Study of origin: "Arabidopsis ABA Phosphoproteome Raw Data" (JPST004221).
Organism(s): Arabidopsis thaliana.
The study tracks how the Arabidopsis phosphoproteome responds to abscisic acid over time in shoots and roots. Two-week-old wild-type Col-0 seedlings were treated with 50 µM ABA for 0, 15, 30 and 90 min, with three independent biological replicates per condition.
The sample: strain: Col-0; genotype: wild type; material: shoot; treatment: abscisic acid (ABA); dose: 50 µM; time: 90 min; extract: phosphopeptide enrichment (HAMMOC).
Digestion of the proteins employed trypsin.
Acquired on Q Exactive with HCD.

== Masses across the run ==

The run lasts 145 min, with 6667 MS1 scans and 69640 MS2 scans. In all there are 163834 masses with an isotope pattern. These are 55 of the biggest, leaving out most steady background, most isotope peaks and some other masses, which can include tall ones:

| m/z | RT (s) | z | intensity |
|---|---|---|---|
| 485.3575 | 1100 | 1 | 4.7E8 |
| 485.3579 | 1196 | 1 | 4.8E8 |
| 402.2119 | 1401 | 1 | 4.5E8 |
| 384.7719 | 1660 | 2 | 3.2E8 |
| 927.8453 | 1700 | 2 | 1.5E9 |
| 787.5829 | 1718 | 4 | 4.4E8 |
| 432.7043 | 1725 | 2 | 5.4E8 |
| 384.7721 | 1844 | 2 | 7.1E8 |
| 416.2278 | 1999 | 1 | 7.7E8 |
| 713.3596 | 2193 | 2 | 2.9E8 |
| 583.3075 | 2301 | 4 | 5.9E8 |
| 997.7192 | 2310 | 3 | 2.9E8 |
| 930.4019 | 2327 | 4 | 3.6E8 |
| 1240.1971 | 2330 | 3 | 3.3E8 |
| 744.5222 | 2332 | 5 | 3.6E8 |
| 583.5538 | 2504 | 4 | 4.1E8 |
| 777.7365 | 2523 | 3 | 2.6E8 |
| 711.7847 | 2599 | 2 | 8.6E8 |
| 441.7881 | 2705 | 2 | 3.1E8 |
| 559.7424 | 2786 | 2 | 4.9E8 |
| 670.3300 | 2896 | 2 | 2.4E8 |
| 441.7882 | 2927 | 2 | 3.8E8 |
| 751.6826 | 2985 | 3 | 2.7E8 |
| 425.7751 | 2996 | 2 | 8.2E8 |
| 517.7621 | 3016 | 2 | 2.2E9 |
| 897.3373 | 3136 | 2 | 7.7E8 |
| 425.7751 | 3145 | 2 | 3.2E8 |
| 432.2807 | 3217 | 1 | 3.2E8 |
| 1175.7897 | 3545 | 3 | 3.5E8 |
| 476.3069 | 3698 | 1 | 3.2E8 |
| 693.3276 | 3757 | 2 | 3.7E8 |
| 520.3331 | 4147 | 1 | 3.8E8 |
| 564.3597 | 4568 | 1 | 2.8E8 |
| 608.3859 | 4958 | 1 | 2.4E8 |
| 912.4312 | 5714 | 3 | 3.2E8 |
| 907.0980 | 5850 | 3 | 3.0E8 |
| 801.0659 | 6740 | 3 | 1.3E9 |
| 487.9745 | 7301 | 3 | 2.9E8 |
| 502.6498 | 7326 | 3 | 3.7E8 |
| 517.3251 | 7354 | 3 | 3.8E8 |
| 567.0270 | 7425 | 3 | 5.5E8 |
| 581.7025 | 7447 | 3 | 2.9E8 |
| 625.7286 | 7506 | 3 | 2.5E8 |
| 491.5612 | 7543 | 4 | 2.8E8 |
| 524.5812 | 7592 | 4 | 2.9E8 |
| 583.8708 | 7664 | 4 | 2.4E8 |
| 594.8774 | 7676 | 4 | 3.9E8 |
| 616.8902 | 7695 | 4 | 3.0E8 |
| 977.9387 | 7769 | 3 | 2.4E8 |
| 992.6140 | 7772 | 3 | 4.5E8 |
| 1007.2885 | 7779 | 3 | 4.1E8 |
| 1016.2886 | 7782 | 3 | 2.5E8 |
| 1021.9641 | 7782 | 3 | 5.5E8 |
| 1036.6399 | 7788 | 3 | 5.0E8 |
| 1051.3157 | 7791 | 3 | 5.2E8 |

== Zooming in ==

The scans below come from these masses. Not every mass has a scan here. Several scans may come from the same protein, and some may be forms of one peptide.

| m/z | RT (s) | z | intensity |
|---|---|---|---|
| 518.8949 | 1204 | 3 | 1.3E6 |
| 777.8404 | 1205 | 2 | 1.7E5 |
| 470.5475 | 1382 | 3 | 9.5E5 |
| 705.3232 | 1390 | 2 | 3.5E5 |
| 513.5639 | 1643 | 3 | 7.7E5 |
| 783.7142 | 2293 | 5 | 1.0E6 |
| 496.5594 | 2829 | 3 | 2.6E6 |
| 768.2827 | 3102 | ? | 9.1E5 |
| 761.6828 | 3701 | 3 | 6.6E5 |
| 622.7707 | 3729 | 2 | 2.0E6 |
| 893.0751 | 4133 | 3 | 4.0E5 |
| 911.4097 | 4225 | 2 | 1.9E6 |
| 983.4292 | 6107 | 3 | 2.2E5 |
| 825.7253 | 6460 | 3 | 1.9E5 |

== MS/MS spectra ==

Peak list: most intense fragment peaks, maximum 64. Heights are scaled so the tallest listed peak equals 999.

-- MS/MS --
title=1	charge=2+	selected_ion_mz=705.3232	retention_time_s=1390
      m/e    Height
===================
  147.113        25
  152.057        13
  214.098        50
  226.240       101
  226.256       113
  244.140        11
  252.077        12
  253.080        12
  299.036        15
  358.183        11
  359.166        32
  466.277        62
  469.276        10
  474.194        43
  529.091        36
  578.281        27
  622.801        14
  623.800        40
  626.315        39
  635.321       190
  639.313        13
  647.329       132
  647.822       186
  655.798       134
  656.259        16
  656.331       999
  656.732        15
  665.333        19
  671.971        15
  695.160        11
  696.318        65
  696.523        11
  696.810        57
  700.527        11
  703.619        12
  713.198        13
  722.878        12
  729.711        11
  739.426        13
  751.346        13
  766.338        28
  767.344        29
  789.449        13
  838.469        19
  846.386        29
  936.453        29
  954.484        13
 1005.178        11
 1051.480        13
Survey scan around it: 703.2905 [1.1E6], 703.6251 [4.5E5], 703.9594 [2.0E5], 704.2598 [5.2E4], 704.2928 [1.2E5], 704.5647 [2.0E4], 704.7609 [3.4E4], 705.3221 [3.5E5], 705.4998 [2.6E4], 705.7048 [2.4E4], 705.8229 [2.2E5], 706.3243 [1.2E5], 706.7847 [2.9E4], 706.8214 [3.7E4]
Ions assigned:
466.277 y4
936.453 y7
1051.480 y8
244.140 b2
359.166 b3
474.194 b4
838.469 y7-98
846.386 b7-98
656.331 precursor-98^2
696.318 precursor-18^2
696.810 precursor-17^2
Best candidate: SRDDFRS(ph)PPPR - 0.90

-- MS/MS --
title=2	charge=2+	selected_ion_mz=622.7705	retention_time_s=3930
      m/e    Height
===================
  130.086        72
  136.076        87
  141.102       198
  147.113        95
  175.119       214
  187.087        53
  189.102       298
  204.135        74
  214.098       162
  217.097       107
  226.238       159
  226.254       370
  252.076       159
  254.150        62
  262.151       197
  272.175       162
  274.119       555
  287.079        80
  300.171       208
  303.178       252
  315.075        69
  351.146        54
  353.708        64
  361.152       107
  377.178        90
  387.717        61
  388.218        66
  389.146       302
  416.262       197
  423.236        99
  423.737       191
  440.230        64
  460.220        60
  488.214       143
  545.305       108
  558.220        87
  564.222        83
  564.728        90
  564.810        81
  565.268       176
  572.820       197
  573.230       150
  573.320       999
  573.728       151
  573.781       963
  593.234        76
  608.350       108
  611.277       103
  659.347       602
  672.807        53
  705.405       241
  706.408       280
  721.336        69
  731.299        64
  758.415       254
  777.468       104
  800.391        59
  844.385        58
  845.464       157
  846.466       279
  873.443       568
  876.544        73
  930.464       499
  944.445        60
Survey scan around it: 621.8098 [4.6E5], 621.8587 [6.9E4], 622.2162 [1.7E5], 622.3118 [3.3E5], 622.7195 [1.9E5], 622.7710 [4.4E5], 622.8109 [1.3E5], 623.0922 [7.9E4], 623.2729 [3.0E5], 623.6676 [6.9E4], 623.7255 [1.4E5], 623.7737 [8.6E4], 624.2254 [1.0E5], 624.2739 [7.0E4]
Ions assigned:
175.119 y1
303.178 y3
416.262 y4
545.305 y5
659.347 y6
758.415 y7
873.443 y8
930.464 y9
315.075 b2
217.097 b2-98
274.119 b3-98
389.146 b4-98
488.214 b5-98
731.299 b7-98
844.385 b8-98
287.079 a2
573.781 precursor-98^2
Best candidate: S(ph)FGDVNEIGAR - 0.99

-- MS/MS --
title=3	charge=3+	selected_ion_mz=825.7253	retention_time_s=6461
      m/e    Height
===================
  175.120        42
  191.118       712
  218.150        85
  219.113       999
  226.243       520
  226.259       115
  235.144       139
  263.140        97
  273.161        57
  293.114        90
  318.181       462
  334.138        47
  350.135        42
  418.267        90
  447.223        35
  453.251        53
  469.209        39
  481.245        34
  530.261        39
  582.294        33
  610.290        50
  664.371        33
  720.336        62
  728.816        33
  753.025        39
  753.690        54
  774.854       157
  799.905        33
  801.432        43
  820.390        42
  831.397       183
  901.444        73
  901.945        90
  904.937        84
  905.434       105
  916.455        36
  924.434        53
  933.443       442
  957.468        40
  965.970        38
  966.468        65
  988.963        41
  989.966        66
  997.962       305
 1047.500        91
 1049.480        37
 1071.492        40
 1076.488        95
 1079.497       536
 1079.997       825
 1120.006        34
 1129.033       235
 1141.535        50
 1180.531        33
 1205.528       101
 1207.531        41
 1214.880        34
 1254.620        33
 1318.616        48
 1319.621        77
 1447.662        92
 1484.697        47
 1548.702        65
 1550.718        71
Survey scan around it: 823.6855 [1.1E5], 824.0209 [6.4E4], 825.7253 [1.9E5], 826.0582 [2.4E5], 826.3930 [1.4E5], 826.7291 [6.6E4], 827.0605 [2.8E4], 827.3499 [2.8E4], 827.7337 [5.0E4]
Ions assigned:
218.150 y2
418.267 y4
664.371 y6
801.432 y7
916.455 y8
1076.488 y9
1205.528 y10
1318.616 y11
1447.662 y12
1548.702 y13
774.854 y13^2
831.397 y14^2
904.937 y15^2
933.443 y16^2
997.962 y17^2
1079.497 y18^2
1129.033 y19^2
753.025 y19^3
219.113 b2
318.181 b3
481.245 b4
610.290 b5
1141.535 y10-64
1254.620 y11-64
1484.697 y13-64
901.444 y16-64^2
924.434 y16-18^2
965.970 y17-64^2
988.963 y17-18^2
1047.500 y18-64^2
191.118 a2
453.251 a4
582.294 a5
235.144 int(VY-28)
263.140 int(VY)
293.114 int(YE)
334.138 int(EGF)
350.135 int(YEG)
447.223 int(EGFL)
901.945 y16-64^2 13C
905.434 y15^2 13C
966.468 y17-64^2 13C
1079.997 y18^2 13C
1319.621 y11 13C
Best candidate: AFVYEGFLTELEC(cam)DHM(ox)VSLAK - 0.99

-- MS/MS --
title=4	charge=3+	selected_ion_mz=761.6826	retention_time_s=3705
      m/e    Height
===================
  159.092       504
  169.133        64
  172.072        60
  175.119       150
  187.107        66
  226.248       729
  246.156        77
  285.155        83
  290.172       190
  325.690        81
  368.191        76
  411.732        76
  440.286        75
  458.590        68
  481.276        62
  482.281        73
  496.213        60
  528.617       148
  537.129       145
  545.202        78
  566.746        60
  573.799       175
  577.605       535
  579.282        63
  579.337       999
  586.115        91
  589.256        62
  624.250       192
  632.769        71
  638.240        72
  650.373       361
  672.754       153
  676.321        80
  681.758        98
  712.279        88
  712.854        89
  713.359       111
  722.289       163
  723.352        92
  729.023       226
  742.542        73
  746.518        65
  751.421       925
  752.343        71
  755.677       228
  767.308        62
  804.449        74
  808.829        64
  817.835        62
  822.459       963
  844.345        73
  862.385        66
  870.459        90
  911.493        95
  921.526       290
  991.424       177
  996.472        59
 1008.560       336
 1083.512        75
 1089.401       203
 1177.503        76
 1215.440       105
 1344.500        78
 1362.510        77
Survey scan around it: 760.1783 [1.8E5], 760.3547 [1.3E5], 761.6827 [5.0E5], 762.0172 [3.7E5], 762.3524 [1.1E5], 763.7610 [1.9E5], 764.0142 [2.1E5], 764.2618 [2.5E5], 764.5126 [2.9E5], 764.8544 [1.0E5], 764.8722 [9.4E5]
Ions assigned:
175.119 y1
246.156 y2
482.281 y4
579.337 y5
290.172 y5^2
650.373 y6
325.690 y6^2
751.421 y7
822.459 y8
411.732 y8^2
921.526 y9
1008.560 y10
172.072 b2
285.155 b3
1089.401 b9
545.202 b9^2
638.240 b10^2
1362.510 b11
681.758 b11^2
804.449 y8-18
862.385 b8-98
991.424 b9-98
496.213 b9-98^2
1177.503 b10-98
589.256 b10-98^2
1344.500 b11-18
632.769 b11-98^2
672.754 b11-18^2
722.289 b12-18^2
808.829 b14-17^2
844.345 b15-17^2
729.023 precursor-98^3
755.677 precursor-18^3
187.107 int(SV)
159.092 immonium W
Best candidate: GNLS(ph)HQENEWSVATAPVHAR - 0.99

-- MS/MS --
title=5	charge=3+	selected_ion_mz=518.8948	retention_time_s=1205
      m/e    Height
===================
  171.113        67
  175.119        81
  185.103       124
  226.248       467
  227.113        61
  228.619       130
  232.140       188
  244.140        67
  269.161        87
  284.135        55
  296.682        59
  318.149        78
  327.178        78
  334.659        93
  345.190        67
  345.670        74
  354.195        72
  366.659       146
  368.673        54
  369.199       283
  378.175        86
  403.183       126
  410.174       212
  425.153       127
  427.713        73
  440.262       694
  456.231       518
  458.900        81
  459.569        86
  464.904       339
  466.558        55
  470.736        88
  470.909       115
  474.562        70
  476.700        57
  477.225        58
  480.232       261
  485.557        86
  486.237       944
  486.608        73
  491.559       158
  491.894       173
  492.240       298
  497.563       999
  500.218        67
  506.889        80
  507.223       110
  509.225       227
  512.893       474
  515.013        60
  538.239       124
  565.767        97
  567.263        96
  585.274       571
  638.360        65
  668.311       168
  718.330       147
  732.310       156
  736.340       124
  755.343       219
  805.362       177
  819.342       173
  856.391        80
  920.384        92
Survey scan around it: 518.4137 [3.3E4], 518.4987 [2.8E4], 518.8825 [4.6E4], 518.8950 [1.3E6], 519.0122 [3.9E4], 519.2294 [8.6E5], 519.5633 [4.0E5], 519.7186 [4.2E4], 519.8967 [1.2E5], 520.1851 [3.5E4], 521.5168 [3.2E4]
Ions assigned:
175.119 y1
232.140 y2
369.199 y3
185.103 y3^2
456.231 y4
228.619 y4^2
585.274 y5
732.310 y6
366.659 y6^2
819.342 y7
410.174 y7^2
920.384 y8
509.225 y9^2
565.767 y10^2
244.140 b2
425.153 b3
538.239 b4
318.149 b5^2
736.340 b6
368.673 b6^2
567.263 y5-18
284.135 y5-18^2
668.311 y6-64
334.659 y6-64^2
755.343 y7-64
378.175 y7-64^2
856.391 y8-64
477.225 y9-64^2
500.218 y9-18^2
227.113 b2-17
327.178 b3-98
440.262 b4-98
269.161 b5-98^2
638.360 b6-98
718.330 b6-18
805.362 b7-18
403.183 b7-18^2
476.700 b8-18^2
486.237 precursor-98^3
497.563 precursor-64^3
512.893 precursor-18^3
Best candidate: SRT(ph)LPTSM(ox)ESHGR - 0.95

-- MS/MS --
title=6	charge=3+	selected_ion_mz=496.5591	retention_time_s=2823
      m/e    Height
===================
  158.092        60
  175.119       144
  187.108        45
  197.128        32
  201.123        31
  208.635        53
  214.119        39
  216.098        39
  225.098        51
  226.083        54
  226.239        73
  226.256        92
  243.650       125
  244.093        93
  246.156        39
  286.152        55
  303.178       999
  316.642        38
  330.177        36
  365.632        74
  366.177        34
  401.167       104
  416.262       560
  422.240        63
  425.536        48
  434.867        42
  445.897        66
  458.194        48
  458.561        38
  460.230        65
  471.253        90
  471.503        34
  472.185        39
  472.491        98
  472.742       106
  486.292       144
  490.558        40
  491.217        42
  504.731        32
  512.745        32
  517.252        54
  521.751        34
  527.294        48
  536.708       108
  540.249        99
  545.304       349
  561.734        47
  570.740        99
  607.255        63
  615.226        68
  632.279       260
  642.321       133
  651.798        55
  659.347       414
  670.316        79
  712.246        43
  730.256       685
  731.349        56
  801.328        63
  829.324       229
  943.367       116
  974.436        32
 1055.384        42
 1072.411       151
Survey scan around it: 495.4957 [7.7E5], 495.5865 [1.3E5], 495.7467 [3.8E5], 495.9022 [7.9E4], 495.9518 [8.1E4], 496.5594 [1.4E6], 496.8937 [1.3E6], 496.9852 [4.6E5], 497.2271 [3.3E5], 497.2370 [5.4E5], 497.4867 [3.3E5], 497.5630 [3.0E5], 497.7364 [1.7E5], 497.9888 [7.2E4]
Against scan 2, the neutral mass is about 243.13 Da heavier. The peaks in common include that scan's y1, y3, y4, y5 and y6.
Ions assigned:
175.119 y1
246.156 y2
303.178 y3
416.262 y4
208.635 y4^2
545.304 y5
659.347 y6
330.177 y6^2
615.226 b5
730.256 b6
365.632 b6^2
829.324 b7
943.367 b8
472.185 b8^2
1072.411 b9
536.708 b9^2
158.092 y1-17
286.152 y3-17
527.294 y5-18
642.321 y6-17
460.230 b4-98
517.252 b5-98
632.279 b6-98
712.246 b6-18
316.642 b6-98^2
731.349 b7-98
366.177 b7-98^2
974.436 b9-98
1055.384 b9-17
801.328 a7
490.558 precursor-18^3
214.119 int(VN)
216.098 int(NE-28)
226.083 int(NE-18)
244.093 int(NE)
Best candidate: SRS(ph)FGDVNEIGAR - 0.65; else S(ph)RSFGDVNEIGAR - 0.30

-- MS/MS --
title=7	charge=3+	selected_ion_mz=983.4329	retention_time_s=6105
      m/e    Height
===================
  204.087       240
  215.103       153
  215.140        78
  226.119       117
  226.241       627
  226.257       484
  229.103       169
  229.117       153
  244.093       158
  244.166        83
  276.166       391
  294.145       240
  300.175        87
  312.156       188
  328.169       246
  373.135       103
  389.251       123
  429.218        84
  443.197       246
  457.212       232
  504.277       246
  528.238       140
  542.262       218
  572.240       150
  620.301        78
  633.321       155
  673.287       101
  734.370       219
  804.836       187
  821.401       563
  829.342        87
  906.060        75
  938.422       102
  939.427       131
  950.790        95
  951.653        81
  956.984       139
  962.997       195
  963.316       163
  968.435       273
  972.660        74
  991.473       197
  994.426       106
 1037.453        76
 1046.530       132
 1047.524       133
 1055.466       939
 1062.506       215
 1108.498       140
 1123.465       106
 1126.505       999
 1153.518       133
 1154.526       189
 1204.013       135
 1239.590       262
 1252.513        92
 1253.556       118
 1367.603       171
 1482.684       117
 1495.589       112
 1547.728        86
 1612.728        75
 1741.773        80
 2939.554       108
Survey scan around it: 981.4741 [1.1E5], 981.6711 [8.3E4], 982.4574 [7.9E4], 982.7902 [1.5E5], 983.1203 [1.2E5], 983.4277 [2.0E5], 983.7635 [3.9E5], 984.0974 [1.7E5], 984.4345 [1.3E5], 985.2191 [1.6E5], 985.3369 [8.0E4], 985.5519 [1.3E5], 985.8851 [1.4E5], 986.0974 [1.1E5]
Ions assigned:
276.166 y2
389.251 y3
504.277 y4
633.321 y5
734.370 y6
821.401 y7
968.435 y8
1055.466 y9
528.238 y9^2
1126.505 y10
1239.590 y11
620.301 y11^2
1482.684 y13
1204.013 y21^2
1253.556 y22^2
1367.603 y24^2
215.103 b2
312.156 b3
443.197 b4
542.262 b5
991.473 y9-64
1037.453 y9-18
1062.506 y10-64
1108.498 y10-18
1547.728 y14-64
294.145 b3-18
215.140 int(IT)
229.103 int(PM)
229.117 int(VE)
244.093 int(DQ)
328.169 int(PMV)
373.135 int(EDQ)
429.218 int(TPMV)
457.212 int(PMVE)
572.240 int(PMVED)
673.287 int(PMVEDT)
Best candidate: (ac)-ATPMVEDTSSFEEDQLASM(ox)STEDITR - 0.99

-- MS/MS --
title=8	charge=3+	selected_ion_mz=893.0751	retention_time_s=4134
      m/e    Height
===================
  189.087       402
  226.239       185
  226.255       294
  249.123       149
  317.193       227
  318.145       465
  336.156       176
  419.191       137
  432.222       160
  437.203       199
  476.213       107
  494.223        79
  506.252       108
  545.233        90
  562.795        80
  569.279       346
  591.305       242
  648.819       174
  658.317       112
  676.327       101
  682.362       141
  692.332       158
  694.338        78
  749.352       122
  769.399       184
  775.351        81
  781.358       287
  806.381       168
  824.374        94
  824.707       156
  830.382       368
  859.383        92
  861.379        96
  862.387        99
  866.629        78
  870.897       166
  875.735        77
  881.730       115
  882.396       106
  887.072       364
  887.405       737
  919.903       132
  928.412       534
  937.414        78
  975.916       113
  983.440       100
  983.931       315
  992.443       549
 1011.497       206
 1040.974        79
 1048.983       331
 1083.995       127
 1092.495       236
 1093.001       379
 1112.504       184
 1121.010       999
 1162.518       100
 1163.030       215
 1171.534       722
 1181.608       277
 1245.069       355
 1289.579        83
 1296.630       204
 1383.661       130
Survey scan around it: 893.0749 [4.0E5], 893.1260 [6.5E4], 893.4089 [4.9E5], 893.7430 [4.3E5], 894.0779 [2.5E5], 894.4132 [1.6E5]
Ions assigned:
317.193 y3
432.222 y4
569.279 y5
682.362 y6
769.399 y7
1011.497 y9
506.252 y9^2
562.795 y10^2
1181.608 y11
591.305 y11^2
1296.630 y12
648.819 y12^2
1383.661 y13
692.332 y13^2
749.352 y14^2
806.381 y15^2
870.897 y16^2
928.412 y17^2
992.443 y18^2
1048.983 y19^2
1092.495 y20^2
1121.010 y21^2
1171.534 y22^2
781.358 y22^3
1245.069 y23^2
830.382 y23^3
189.087 b2
336.156 b3
437.203 b4
494.223 b5
694.338 b7
862.387 y16-17^2
919.903 y17-17^2
983.440 y18-18^2
983.931 y18-17^2
1083.995 y20-17^2
1112.504 y21-17^2
1163.030 y22-17^2
318.145 b3-18
419.191 b4-18
476.213 b5-18
676.327 b7-18
887.072 precursor-18^3
887.405 precursor-17^3
249.123 int(FT)
1093.001 y20^2 13C
Best candidate: TSFTGSLQDENNSN(deam)GLNQSLHDAAR - 0.99

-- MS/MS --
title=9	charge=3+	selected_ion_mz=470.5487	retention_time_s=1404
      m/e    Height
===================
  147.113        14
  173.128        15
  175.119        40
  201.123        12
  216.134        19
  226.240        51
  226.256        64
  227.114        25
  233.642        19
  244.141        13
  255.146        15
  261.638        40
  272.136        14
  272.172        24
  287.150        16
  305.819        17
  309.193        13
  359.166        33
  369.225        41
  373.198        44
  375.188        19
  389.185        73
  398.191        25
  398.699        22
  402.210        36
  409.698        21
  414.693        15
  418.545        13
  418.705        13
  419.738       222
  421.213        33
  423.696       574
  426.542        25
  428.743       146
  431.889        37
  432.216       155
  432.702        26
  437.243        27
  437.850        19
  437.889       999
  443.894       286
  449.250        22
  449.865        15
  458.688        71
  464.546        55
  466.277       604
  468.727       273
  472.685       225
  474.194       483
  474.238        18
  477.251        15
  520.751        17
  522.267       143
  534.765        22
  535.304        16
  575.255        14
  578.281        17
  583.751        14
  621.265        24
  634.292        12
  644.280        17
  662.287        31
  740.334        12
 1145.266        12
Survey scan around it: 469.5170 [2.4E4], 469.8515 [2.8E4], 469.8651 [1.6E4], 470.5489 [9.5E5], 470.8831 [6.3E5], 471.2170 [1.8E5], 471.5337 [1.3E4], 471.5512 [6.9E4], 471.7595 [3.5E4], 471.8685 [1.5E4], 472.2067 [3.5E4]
The same neutral mass as scan 1, at another charge and at about the same time. The peaks in common include that scan's b2, b3, b4 and y4.
Ions assigned:
175.119 y1
272.172 y2
369.225 y3
466.277 y4
233.642 y4^2
468.727 y7^2
583.751 y9^2
244.141 b2
359.166 b3
474.194 b4
621.265 b5
389.185 b6^2
472.685 b7^2
255.146 y2-17
449.250 y4-17
535.304 y5-98
419.738 y7-98^2
477.251 y8-98^2
534.765 y9-98^2
227.114 b2-17
423.696 b7-98^2
520.751 b9-98^2
437.889 precursor-98^3
464.546 precursor-18^3
272.136 int(RD)
Best candidate: SRDDFRS(ph)PPPR - 0.99

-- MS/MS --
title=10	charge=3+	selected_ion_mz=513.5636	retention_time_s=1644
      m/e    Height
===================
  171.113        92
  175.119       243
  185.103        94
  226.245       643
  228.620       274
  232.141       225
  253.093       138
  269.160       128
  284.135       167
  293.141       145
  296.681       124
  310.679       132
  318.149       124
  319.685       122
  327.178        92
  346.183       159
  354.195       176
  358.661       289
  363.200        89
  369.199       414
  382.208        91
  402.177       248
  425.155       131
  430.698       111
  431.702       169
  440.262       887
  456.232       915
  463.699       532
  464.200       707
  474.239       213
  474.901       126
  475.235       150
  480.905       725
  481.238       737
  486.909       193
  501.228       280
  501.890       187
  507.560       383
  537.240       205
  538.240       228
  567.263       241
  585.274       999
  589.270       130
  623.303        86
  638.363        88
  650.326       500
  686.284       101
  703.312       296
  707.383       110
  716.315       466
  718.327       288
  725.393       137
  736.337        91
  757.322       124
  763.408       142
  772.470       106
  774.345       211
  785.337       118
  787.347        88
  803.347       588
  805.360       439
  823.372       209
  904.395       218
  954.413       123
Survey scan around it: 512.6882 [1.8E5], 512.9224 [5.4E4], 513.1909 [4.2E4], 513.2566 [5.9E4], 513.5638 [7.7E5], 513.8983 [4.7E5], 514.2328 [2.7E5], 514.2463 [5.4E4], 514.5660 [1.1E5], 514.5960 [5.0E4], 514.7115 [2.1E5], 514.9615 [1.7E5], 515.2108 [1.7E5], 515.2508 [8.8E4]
Relative to scan 5, this peptide measures about 15.99 Da lighter. Recurring here: scan 5's b6, y1, y2, y3, y3^2, y4, y4^2 and y5. Shifted by that mass, divided by the ion's charge: scan 5's y6 to 716.315, y6^2 to 358.661, y7 to 803.347, y7^2 to 402.177, y8 to 904.395.
Ions assigned:
175.119 y1
232.141 y2
369.199 y3
185.103 y3^2
456.232 y4
228.620 y4^2
585.274 y5
293.141 y5^2
716.315 y6
358.661 y6^2
803.347 y7
402.177 y7^2
904.395 y8
501.228 y9^2
425.155 b3
538.240 b4
318.149 b5^2
736.337 b6
823.372 b7
954.413 b8
567.263 y5-18
284.135 y5-18^2
785.337 y7-18
327.178 b3-98
440.262 b4-98
269.160 b5-98^2
638.363 b6-98
718.327 b6-18
319.685 b6-98^2
725.393 b7-98
805.360 b7-18
363.200 b7-98^2
480.905 precursor-98^3
507.560 precursor-18^3
481.238 precursor-98^3 13C
Best candidate: S(ph)RTLPTSMESHGR - 0.50; else SRT(ph)LPTSMESHGR - 0.45
Probably mixed in: NGHVEIIANDQGNR/3 at m/z 512.92, with y3 346.183, y4 474.239, b5 537.240, y5 589.270, b6 650.326, y6 703.312, b7 763.408, y7 774.345

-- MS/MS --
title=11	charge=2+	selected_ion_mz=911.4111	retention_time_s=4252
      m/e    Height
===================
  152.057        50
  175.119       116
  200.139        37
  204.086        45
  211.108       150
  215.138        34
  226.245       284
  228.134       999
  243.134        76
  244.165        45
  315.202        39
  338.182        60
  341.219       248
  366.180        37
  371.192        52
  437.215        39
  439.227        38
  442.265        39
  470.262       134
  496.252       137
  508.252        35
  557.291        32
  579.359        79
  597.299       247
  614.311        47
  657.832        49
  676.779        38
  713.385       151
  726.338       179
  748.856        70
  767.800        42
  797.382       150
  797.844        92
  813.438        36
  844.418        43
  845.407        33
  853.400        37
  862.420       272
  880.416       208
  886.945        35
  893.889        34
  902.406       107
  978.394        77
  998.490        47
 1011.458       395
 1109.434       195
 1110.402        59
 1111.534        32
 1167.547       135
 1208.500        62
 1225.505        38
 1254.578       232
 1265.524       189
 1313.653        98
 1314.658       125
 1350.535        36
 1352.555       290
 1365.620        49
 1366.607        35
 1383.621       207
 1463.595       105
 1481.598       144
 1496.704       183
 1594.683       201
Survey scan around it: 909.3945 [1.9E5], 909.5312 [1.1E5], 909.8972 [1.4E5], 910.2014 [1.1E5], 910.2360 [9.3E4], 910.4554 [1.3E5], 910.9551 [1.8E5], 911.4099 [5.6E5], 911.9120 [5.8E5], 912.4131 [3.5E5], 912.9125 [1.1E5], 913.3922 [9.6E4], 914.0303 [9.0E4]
Ions assigned:
175.119 y1
338.182 y2
439.227 y3
496.252 y4
597.299 y5
726.338 y6
797.382 y7
978.394 y8
1109.434 y9
1208.500 y10
1265.524 y11
1352.555 y12
676.779 y12^2
1481.598 y13
1594.683 y14
797.844 y14^2
228.134 b2
341.219 b3
470.262 b4
557.291 b5
614.311 b6
713.385 b7
844.418 b8
880.416 y8-98
1011.458 y9-98
1167.547 y11-98
1254.578 y12-98
1383.621 y13-98
1463.595 y13-18
1496.704 y14-98
748.856 y14-98^2
211.108 b2-17
998.490 b10-98
200.139 a2
442.265 a4
862.420 precursor-98^2
902.406 precursor-18^2
215.138 int(IE-28)
243.134 int(IE)
371.192 int(QIE)
Best candidate: VQIESGVMT(ph)AETGTYR - 0.99

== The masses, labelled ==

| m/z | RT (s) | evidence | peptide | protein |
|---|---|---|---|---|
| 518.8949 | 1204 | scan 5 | SRT(ph)LPTSM(ox)ESHGR | APRR1 |
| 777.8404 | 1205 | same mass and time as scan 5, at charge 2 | SRT(ph)LPTSM(ox)ESHGR | APRR1 |
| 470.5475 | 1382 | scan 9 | SRDDFRS(ph)PPPR | At4g32285 |
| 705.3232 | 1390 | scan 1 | SRDDFRS(ph)PPPR | At4g32285 |
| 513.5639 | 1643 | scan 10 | S(ph)RTLPTSMESHGR (site uncertain) | APRR1 |
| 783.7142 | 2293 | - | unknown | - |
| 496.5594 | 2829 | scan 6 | SRS(ph)FGDVNEIGAR (site uncertain) | At4g32285 |
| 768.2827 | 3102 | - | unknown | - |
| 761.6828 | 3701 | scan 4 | GNLS(ph)HQENEWSVATAPVHAR | APRR1 |
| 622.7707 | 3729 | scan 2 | S(ph)FGDVNEIGAR | At4g32285 |
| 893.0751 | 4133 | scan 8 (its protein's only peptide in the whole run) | TSFTGSLQDENNSN(deam)GLNQSLHDAAR | AT3G11560 protein (Q8H0W4) (rests on one peptide) |
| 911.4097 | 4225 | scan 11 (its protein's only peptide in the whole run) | VQIESGVMT(ph)AETGTYR | STY8 (rests on one peptide) |
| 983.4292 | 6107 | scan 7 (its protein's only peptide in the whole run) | (ac)-ATPMVEDTSSFEEDQLASM(ox)STEDITR | RPT5A (rests on one peptide) |
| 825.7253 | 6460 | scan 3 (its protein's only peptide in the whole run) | AFVYEGFLTELEC(cam)DHM(ox)VSLAK | P4H4 (rests on one peptide) |

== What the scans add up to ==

- Scans 1, 2, 6 and 9: 3 peptides of Probable clathrin assembly protein At4g32285 (At4g32285, Q8S9J8). These scans cover residues 179-189 and 205-217 of its 635 residues.
- Scans 4, 5 and 10: 2 peptides of Two-component response regulator-like APRR1 (APRR1, Q9LKL2). These scans cover residues 191-210 and 398-410 of its 618 residues.